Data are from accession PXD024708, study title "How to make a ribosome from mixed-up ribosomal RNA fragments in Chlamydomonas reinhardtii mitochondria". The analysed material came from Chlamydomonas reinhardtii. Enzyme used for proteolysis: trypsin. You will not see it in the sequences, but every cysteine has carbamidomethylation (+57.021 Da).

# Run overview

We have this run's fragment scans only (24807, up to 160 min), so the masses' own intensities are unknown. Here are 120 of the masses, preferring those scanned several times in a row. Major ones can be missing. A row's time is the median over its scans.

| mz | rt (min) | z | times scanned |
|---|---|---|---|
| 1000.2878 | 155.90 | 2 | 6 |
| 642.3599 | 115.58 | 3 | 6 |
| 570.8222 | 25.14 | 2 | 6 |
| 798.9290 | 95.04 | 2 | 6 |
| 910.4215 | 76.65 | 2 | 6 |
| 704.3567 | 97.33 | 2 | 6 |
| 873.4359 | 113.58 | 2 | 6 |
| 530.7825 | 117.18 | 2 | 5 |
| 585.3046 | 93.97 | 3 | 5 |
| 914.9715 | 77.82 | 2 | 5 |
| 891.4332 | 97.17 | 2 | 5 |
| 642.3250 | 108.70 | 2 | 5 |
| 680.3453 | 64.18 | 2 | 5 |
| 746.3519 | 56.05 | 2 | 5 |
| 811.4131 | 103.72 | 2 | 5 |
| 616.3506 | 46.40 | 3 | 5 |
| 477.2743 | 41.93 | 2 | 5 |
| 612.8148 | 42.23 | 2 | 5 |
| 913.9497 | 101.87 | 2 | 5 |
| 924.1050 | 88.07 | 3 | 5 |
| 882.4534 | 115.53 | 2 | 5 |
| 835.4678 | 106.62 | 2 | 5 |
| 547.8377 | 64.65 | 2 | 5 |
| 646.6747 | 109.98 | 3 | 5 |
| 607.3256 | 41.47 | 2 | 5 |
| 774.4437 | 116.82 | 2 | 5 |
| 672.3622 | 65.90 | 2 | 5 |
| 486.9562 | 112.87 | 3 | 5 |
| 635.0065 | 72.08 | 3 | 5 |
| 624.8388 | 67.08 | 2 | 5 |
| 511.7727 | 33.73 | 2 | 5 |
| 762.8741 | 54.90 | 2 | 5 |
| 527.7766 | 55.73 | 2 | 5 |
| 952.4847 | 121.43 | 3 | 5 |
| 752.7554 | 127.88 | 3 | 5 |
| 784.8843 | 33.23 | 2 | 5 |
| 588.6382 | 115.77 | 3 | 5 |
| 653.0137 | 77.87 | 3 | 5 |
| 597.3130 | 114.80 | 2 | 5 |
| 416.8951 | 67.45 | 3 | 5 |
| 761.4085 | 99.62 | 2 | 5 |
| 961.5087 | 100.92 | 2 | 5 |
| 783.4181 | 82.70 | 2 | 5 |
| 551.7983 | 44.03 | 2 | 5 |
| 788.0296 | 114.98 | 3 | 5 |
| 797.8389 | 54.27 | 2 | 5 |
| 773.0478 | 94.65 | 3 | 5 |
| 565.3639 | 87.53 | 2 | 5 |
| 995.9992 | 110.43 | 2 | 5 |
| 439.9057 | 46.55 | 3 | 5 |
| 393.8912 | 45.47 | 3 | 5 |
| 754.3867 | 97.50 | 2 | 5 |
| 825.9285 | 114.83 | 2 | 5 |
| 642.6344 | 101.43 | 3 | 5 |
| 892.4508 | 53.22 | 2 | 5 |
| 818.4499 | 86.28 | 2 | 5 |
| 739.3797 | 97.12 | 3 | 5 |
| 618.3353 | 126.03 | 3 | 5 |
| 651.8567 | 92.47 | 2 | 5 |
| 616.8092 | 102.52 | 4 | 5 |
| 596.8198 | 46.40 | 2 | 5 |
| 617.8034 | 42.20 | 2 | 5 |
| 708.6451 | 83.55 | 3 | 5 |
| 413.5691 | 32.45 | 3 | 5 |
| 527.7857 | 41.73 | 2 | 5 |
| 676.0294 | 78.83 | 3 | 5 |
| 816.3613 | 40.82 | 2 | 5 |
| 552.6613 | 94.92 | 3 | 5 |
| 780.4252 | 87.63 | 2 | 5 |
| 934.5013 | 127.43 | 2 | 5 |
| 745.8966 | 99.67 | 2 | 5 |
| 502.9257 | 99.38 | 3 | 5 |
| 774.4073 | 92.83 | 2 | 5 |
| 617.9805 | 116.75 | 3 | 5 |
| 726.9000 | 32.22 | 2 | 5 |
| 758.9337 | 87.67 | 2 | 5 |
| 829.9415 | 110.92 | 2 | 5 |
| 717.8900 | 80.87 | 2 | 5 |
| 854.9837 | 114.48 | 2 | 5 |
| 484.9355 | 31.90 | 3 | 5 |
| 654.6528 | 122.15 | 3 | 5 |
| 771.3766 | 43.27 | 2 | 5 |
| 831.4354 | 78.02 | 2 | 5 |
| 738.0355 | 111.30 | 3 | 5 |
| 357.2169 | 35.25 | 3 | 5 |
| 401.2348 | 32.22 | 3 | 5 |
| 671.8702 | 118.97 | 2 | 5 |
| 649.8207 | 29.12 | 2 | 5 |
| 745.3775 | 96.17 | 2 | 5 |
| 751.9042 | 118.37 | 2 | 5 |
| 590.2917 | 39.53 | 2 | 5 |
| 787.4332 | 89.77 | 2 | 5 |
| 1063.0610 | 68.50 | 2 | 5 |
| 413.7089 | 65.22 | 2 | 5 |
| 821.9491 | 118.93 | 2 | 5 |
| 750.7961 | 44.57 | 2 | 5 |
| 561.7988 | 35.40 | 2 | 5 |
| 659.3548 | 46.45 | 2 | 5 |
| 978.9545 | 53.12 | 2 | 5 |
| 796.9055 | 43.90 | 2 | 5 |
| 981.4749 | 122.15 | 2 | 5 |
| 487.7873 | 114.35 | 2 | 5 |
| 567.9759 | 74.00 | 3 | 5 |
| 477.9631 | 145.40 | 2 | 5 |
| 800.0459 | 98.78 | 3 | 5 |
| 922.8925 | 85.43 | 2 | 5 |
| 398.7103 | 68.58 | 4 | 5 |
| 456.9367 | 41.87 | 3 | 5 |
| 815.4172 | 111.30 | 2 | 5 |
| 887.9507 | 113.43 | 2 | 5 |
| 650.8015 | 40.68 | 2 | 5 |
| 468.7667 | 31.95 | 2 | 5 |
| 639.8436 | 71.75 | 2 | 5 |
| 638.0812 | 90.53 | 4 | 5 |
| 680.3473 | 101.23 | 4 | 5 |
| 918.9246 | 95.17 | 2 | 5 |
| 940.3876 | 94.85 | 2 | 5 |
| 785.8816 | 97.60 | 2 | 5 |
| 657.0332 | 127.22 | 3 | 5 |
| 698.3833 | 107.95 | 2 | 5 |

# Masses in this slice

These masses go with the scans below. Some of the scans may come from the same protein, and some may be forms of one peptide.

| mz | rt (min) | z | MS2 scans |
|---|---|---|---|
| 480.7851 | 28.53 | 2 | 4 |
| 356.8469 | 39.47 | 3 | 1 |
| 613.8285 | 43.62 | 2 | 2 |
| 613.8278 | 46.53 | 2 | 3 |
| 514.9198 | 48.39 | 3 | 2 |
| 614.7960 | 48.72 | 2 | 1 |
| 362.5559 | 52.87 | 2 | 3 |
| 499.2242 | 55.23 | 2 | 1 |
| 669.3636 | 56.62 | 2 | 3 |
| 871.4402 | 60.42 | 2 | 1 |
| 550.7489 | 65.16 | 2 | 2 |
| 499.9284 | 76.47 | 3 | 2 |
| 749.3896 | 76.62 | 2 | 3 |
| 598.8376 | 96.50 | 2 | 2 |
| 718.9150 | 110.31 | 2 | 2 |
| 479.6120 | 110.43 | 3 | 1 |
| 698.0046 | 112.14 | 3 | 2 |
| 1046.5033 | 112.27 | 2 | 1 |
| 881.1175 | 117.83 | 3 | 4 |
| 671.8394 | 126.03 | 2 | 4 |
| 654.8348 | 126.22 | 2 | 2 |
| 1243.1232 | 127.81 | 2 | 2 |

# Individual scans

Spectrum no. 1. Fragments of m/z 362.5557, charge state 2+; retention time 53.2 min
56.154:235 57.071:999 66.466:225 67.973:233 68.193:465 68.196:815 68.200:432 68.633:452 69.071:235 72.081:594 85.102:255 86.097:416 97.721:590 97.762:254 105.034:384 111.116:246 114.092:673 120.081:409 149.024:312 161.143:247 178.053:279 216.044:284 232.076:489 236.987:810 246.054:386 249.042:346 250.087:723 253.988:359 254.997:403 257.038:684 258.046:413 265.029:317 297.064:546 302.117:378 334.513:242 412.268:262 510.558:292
What each peak is: -
Top hit: none found

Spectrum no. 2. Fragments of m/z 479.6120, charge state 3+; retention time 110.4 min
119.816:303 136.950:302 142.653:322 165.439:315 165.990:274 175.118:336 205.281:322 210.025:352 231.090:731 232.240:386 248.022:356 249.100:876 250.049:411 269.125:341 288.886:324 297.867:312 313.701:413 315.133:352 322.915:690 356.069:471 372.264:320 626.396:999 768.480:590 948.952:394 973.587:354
What each peak is: y1 (175.12), y6 (626.40), y6^2+ (313.70), y8 (768.48), b4 (315.13)
Top hit: GDAALQLAAPALAVR, probability 0.90

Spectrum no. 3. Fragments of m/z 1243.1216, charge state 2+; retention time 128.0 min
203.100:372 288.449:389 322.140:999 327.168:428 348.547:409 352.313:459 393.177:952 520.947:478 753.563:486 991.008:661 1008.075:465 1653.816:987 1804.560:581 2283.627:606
What each peak is: y16 (1653.82), b3 (322.14), b4 (393.18), internal-PTGA (327.17)
Top hit: SYAALPTGAPSPSDAPVNLAFGPER, probability 0.60

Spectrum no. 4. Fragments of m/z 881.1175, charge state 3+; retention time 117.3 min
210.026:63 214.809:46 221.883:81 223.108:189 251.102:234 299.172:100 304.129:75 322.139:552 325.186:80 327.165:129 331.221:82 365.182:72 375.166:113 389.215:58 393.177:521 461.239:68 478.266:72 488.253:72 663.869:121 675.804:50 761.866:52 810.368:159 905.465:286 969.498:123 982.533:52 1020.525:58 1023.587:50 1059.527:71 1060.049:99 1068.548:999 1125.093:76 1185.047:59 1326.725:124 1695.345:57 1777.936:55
What each peak is: y2 (331.22), y12 (1326.73), y12^2+ (663.87), y17^2+ (905.47), y19^2+ (969.50), y21^2+ (1068.55), y22^2+ (1125.09), b2 (251.10), b3 (322.14), b4 (393.18), y21-18^2+ (1059.53), b3-18 (304.13), b4-18 (375.17), b5-18 (488.25), a2 (223.11), a4 (365.18), internal-NLA (299.17), internal-PTGA (327.17)
Top hit: SYAALPTGAPSPSDAPVNLAFGPERR, probability 0.90

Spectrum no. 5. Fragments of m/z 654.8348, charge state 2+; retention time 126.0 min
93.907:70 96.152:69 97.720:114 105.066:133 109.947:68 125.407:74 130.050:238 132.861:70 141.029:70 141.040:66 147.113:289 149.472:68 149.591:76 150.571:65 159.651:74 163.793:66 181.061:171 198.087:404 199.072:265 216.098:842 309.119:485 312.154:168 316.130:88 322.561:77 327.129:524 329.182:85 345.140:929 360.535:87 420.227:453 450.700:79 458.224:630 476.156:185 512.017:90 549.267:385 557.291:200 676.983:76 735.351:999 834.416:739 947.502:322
What each peak is: -
Top hit: no peptide assigned

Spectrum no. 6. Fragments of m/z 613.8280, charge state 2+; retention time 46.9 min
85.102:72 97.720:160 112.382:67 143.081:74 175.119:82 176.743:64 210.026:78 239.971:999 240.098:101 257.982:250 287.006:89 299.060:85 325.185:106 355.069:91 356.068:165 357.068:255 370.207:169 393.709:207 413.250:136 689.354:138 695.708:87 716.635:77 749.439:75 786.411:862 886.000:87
What each peak is: y1 (175.12), y7 (689.35), y8 (786.41), y8^2+ (393.71), b2 (143.08), internal-GGLP (325.19)
Top hit: AAAGGLPPSASATR, probability 0.90

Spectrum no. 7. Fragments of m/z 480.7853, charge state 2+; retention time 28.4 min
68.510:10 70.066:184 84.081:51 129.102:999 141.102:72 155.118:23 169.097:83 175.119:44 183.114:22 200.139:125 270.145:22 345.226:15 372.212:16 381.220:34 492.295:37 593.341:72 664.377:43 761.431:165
What each peak is: y1 (175.12), y3 (345.23), y4 (492.30), y5 (593.34), y6 (664.38), y7 (761.43), y7^2+ (381.22), b2 (200.14), y7-18^2+ (372.21), b2-17 (183.11), internal-PAT (270.15), immonium P (70.07), immonium K-17 (84.08)
Top hit: AKPATFVAR, probability 0.99

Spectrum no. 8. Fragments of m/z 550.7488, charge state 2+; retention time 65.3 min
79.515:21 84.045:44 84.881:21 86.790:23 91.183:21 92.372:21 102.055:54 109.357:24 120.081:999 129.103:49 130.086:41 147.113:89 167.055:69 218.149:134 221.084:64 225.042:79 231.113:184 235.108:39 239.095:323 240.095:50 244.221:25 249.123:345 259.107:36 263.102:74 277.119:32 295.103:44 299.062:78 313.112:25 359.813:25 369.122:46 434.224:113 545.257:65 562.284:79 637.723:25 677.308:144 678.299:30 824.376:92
What each peak is: y1 (147.11), y2 (218.15), y4 (434.22), y5 (562.28), y6 (677.31), y7 (824.38), b2 (277.12), y1-18 (129.10), y1-17 (130.09), y5-17 (545.26), b2-18 (259.11), a1 (102.06), a2 (249.12), internal-FD-28 (235.11), internal-FD (263.10), immonium E-18 (84.05), immonium F (120.08)
Top hit: EFFDQSEAK, probability 0.99

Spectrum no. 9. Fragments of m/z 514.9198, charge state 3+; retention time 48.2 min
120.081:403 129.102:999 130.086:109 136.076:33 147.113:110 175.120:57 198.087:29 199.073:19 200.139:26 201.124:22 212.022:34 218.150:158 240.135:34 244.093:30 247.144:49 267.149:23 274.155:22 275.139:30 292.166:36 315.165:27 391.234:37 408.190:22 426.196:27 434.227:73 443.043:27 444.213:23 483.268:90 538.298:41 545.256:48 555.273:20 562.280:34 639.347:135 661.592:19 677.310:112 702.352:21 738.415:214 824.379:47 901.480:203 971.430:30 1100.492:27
Against scan 8, this peptide measures about 442.25 Da heavier. Shared peaks include scan 8's y1, y2, y4, y5, y6 and y7.
What each peak is: y1 (147.11), y2 (218.15), y4 (434.23), y5 (562.28), y6 (677.31), y7 (824.38), y8 (971.43), y9 (1100.49), b3 (315.17), b9^2+ (555.27), y1-18 (129.10), y1-17 (130.09), y2-18 (200.14), y2-17 (201.12), y5-17 (545.26), b6-17 (702.35), immonium F (120.08)
Top hit: KGEKEFFDQSEAK, probability 0.99

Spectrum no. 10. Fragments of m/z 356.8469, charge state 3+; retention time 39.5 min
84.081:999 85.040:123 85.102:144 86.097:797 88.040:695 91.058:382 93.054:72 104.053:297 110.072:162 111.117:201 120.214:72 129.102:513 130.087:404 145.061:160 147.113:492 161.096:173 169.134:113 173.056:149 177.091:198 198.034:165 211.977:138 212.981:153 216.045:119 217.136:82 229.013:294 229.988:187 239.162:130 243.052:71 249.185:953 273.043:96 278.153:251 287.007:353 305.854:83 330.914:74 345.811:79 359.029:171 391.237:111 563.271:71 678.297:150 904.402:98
What each peak is: y1 (147.11), y2 (278.15), y3 (391.24), b2 (173.06), b6 (678.30), y1-18 (129.10), y1-17 (130.09), b8-18 (904.40), a1 (88.04), a2 (145.06), immonium K-17 (84.08), immonium L/I (86.10), immonium M (104.05), immonium H (110.07)
Top hit: DGDRPHLMK, probability 0.98

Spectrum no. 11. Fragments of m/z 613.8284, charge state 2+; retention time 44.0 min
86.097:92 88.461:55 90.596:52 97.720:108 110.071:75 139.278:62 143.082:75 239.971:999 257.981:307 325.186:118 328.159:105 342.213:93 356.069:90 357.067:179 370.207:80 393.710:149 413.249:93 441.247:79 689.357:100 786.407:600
The same precursor as scan 6, but 3 min earlier. Shared peaks include scan 6's b2, y7, y8 and y8^2+.
What each peak is: y7 (689.36), y8 (786.41), y8^2+ (393.71), b2 (143.08), b5 (328.16), b6 (441.25), a6 (413.25), internal-GGLP (325.19), immonium L/I (86.10)
Top hit: AAAGGLPPSASATR, probability 0.90

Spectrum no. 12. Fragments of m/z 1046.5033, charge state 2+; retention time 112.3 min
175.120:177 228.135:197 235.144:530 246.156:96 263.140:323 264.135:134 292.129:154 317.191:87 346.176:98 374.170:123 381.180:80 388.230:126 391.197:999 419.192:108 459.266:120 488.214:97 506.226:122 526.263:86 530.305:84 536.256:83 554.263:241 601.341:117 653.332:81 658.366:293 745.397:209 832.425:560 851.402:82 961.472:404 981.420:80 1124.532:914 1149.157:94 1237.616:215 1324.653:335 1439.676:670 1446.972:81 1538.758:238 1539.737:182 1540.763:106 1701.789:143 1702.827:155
What each peak is: y1 (175.12), y2 (246.16), y3 (317.19), y4 (388.23), y5 (459.27), y6 (530.31), y7 (601.34), y8 (658.37), y9 (745.40), y10 (832.43), y11 (961.47), y12 (1124.53), y13 (1237.62), y14 (1324.65), y15 (1439.68), y16 (1538.76), y17 (1701.79), y17^2+ (851.40), b2 (263.14), b3 (391.20), b4 (554.26), b5 (653.33), b3-17 (374.17), b4-18 (536.26), a2 (235.14), a4 (526.26), internal-VQ (228.14), internal-QY-28 (264.14), internal-QY (292.13), internal-QYVD (506.23)
Top hit: YVQYVDSLYESSGAAAAAAR, probability 0.99

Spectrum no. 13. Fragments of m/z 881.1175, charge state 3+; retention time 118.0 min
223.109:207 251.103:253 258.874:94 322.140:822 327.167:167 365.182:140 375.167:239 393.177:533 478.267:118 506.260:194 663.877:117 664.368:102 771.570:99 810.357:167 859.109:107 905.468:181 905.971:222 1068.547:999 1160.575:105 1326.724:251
The same precursor as scan 4. The peaks in common include that scan's b2, b3, b4, y12, y17^2+ and y21^2+.
What each peak is: y12 (1326.72), y17^2+ (905.47), y21^2+ (1068.55), b2 (251.10), b3 (322.14), b4 (393.18), b5 (506.26), b4-18 (375.17), a2 (223.11), a4 (365.18), a5 (478.27), internal-PTGA (327.17), y17^2+ M+1 (905.97)
Top hit: SYAALPTGAPSPSDAPVNLAFGPERR, probability 0.60

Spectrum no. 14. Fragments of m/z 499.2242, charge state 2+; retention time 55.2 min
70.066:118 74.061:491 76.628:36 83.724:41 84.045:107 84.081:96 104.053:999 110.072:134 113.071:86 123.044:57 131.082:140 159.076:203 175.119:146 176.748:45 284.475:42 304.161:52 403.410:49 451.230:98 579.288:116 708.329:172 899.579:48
What each peak is: y1 (175.12), y2 (304.16), y3 (451.23), y4 (579.29), y5 (708.33), b2 (159.08), a1 (74.06), a2 (131.08), immonium E-18 (84.05), immonium M (104.05)
Top hit: TGMEQFER, probability 0.99

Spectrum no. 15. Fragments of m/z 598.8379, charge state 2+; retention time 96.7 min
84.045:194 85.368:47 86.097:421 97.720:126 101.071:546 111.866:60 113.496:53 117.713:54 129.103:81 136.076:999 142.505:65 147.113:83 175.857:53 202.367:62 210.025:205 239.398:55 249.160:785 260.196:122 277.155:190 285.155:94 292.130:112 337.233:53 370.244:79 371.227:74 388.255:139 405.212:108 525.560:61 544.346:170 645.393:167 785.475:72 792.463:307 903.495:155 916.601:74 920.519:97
What each peak is: y1 (147.11), y2 (260.20), y3 (388.26), y5 (544.35), y6 (645.39), y7 (792.46), y8 (920.52), b2 (277.16), b3 (405.21), y1-18 (129.10), y3-18 (370.24), y3-17 (371.23), y8-17 (903.50), a2 (249.16), internal-GVQ (285.16), internal-YQ (292.13), immonium Q-17 (84.05), immonium L/I (86.10), immonium Q (101.07), immonium Y (136.08)
Top hit: LYQFTGVQIK, probability 0.99

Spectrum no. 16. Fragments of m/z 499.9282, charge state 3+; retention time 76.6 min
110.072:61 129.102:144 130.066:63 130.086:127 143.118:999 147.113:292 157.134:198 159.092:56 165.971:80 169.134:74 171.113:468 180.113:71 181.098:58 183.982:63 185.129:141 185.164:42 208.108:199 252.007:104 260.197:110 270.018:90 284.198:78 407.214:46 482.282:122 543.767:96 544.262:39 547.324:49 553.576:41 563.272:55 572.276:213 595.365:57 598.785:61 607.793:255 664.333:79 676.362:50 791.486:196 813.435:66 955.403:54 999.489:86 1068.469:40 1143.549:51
What each peak is: y1 (147.11), y2 (260.20), y4 (547.32), y5 (676.36), y6 (813.44), y6^2+ (407.21), y8 (999.49), y9^2+ (543.77), y10 (1143.55), y10^2+ (572.28), y11^2+ (607.79), y12^2+ (664.33), b2 (171.11), b3 (284.20), y1-18 (129.10), y1-17 (130.09), y10-18^2+ (563.27), y11-18^2+ (598.79), a2 (143.12), internal-LA-28 (157.13), internal-LA (185.13), immonium H (110.07), immonium W (159.09)
Top hit: AVLAGSADHETWLK, probability 0.99

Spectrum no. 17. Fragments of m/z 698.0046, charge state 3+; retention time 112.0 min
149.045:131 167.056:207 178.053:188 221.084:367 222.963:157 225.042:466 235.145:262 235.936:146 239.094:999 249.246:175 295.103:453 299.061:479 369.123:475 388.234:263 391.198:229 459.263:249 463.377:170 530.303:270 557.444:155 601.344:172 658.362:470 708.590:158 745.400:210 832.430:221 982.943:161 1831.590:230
Same neutral mass as scan 12, in a different charge state and at about the same time. Recurring here: scan 12's b3, y4, y5, y6, y7, y8, y9 and y10.
What each peak is: y4 (388.23), y5 (459.26), y6 (530.30), y7 (601.34), y8 (658.36), y9 (745.40), y10 (832.43), b3 (391.20), a2 (235.15)
Top hit: YVQYVDSLYESSGAAAAAAR, probability 0.90

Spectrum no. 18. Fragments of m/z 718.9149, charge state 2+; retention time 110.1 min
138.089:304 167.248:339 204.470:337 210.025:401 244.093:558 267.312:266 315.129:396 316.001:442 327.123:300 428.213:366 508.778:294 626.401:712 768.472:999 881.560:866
Same neutral mass as scan 2, at another charge and at about the same time. Recurring here: scan 2's b4, y6 and y8.
What each peak is: y6 (626.40), y8 (768.47), y9 (881.56), b3 (244.09), b4 (315.13), b5 (428.21)
Top hit: GDAALQLAAPALAVR, probability 0.90

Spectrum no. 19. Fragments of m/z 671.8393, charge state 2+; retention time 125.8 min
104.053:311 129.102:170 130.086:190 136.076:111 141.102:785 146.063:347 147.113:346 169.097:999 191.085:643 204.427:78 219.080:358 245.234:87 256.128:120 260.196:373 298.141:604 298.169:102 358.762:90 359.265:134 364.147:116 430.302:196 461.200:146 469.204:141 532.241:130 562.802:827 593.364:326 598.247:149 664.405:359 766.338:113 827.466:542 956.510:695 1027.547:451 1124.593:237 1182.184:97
What each peak is: y1 (147.11), y2 (260.20), y3 (359.27), y4 (430.30), y5 (593.36), y6 (664.41), y7 (827.47), y8 (956.51), y9 (1027.55), y10 (1124.59), y10^2+ (562.80), b2 (219.08), y1-18 (129.10), y1-17 (130.09), a2 (191.09), internal-PA-28 (141.10), internal-PA (169.10), internal-SPA (256.13), internal-PAE (298.14), internal-AEY (364.15), internal-PAEY (461.20), internal-PAEYA (532.24), immonium M (104.05), immonium Y (136.08)
Top hit: MSPAEYAYAVLK, probability 0.99

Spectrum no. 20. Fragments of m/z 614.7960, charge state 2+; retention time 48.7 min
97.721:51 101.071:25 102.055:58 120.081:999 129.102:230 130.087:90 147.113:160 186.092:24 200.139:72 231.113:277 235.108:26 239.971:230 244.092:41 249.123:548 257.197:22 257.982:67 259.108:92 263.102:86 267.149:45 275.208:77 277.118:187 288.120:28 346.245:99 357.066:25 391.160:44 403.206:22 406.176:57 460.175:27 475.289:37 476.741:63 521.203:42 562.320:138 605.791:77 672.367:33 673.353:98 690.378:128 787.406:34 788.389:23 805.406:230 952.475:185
Against scan 8, the neutral mass is about 128.09 Da heavier. Shared peaks include that scan's b2 and y1. Moved by the same mass: that scan's y2 to 346.25 (y3 here), y4 to 562.32 (y5 here), y5 to 690.38 (y6 here), y6 to 805.41 (y7 here), y7 to 952.48 (y8 here).
What each peak is: y1 (147.11), y2 (275.21), y3 (346.25), y4 (475.29), y5 (562.32), y6 (690.38), y7 (805.41), y7^2+ (403.21), y8 (952.48), y8^2+ (476.74), b2 (277.12), y1-18 (129.10), y1-17 (130.09), y2-18 (257.20), y6-18 (672.37), y6-17 (673.35), b2-18 (259.11), b3-18 (406.18), b4-18 (521.20), a1 (102.06), a2 (249.12), precursor-18^2+ (605.79), internal-AK (200.14), internal-FD-28 (235.11), internal-DQ (244.09), internal-FD (263.10), internal-SEA (288.12), internal-FDQ (391.16), immonium Q (101.07), immonium F (120.08)
Top hit: EFFDQSEAKK, probability 0.99

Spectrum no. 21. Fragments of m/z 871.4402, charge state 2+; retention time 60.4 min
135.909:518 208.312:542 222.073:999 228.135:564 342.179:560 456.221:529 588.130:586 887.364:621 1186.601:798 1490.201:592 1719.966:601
What each peak is: y11 (1186.60), b2 (228.14), b3 (342.18)
Top hit: VQNVDPESDDGLAVKR, probability 0.60

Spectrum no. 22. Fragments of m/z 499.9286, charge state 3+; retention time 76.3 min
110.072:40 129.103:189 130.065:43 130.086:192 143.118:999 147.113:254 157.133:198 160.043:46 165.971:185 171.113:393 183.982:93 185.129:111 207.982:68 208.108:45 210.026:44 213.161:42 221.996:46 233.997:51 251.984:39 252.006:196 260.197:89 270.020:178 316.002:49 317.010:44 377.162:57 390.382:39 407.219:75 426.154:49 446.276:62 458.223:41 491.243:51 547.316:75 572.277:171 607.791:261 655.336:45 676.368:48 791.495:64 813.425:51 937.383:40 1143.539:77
The same precursor as scan 16 and at about the same time. The peaks in common include that scan's y2, y4, y5, y6, y6^2+, y10, y10^2+ and y11^2+.
What each peak is: y1 (147.11), y2 (260.20), y3 (446.28), y4 (547.32), y5 (676.37), y6 (813.43), y6^2+ (407.22), y10 (1143.54), y10^2+ (572.28), y11^2+ (607.79), b2 (171.11), y1-18 (129.10), y1-17 (130.09), y8-18^2+ (491.24), y12-18^2+ (655.34), a2 (143.12), internal-LA-28 (157.13), internal-LA (185.13), internal-VL (213.16), immonium H (110.07)
Top hit: AVLAGSADHETWLK, probability 0.99

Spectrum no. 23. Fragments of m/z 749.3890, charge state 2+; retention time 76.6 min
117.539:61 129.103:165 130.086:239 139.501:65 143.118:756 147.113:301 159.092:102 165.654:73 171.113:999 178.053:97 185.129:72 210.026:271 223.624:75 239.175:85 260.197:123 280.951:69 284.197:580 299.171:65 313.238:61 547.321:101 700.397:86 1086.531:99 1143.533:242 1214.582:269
Same neutral mass as scan 22, at another charge and at about the same time. Recurring here: scan 22's b2, y1, y2 and y4.
What each peak is: y1 (147.11), y2 (260.20), y4 (547.32), y9 (1086.53), y11 (1214.58), b2 (171.11), b3 (284.20), y1-18 (129.10), y1-17 (130.09), a2 (143.12), internal-LA (185.13), immonium W (159.09)
Top hit: AVLAGSADHETWLK, probability 0.99

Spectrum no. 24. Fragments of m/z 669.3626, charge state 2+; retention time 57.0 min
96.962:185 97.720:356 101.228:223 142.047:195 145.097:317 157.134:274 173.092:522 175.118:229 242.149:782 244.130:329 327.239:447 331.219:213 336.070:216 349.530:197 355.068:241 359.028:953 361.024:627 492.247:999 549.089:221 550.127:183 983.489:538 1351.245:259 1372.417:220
What each peak is: y1 (175.12), y2 (331.22), y8 (983.49), y8^2+ (492.25), b3 (242.15), a2 (157.13)
Top hit: ALGLPPAEEERR, probability 0.85

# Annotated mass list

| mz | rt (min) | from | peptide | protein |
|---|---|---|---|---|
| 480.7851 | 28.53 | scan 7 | AKPATFVAR | Uncharacterized protein (A8HP90) |
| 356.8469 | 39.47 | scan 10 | DGDRPHLMK | Uncharacterized protein (A8HP90) |
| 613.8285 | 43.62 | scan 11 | AAAGGLPPSASATR | Small ribosomal subunit protein uS10 domain-containing protein (A0A2K3CN25) |
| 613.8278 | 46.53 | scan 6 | AAAGGLPPSASATR | Small ribosomal subunit protein uS10 domain-containing protein (A0A2K3CN25) |
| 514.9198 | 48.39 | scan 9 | KGEKEFFDQSEAK | Uncharacterized protein (A8HP90) |
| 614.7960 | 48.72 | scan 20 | EFFDQSEAKK | Uncharacterized protein (A8HP90) |
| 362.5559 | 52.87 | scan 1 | unknown | - |
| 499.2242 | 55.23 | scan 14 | TGMEQFER | Small ribosomal subunit protein uS10 domain-containing protein (A0A2K3CN25) |
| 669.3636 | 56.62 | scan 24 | ALGLPPAEEERR | Small ribosomal subunit protein uS10 domain-containing protein (A0A2K3CN25) |
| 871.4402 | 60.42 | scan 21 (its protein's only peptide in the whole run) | VQNVDPESDDGLAVKR (uncertain) | Mitochondrial NADH:ubiquinone oxidoreductase 19 kDa subunit (Q6QAY1), if the peptide is right (rests on one peptide) |
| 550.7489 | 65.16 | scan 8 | EFFDQSEAK | Uncharacterized protein (A8HP90) |
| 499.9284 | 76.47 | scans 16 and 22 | AVLAGSADHETWLK | Small ribosomal subunit protein uS10 domain-containing protein (A0A2K3CN25) |
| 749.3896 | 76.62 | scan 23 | AVLAGSADHETWLK | Small ribosomal subunit protein uS10 domain-containing protein (A0A2K3CN25) |
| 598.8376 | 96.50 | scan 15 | LYQFTGVQIK | Small ribosomal subunit protein uS10 domain-containing protein (A0A2K3CN25) |
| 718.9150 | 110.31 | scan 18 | GDAALQLAAPALAVR | Small ribosomal subunit protein uS10 domain-containing protein (A0A2K3CN25) |
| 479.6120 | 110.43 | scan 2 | GDAALQLAAPALAVR | Small ribosomal subunit protein uS10 domain-containing protein (A0A2K3CN25) |
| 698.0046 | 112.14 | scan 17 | YVQYVDSLYESSGAAAAAAR | Small ribosomal subunit protein uS10 domain-containing protein (A0A2K3CN25) |
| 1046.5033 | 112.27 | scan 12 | YVQYVDSLYESSGAAAAAAR | Small ribosomal subunit protein uS10 domain-containing protein (A0A2K3CN25) |
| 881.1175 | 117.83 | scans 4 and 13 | SYAALPTGAPSPSDAPVNLAFGPERR | Small ribosomal subunit protein uS10 domain-containing protein (A0A2K3CN25) |
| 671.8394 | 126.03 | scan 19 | MSPAEYAYAVLK | Small ribosomal subunit protein uS10 domain-containing protein (A0A2K3CN25) |
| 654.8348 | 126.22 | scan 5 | unknown | - |
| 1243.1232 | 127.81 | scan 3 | SYAALPTGAPSPSDAPVNLAFGPER (uncertain) | Small ribosomal subunit protein uS10 domain-containing protein (A0A2K3CN25), if the peptide is right |

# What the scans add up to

- Scans 2, 4, 6, 11, 12, 14, 15, 16, 17, 18, 19, 22, 23 and 24: 9 peptides of Small ribosomal subunit protein uS10 domain-containing protein (CHLRE_24g755297v5, A0A2K3CN25). These scans cover residues 146-171, 193-200, 226-235, 323-350, 483-529 and 545-556 of its 580 residues. Scans 3 and 13 may belong here too.
- Scans 7, 8, 9, 10 and 20: 5 peptides of Uncharacterized protein (CHLRE_01g011000v5, A8HP90). These scans cover residues 2-10, 163-176 and 214-222 of its 223 residues.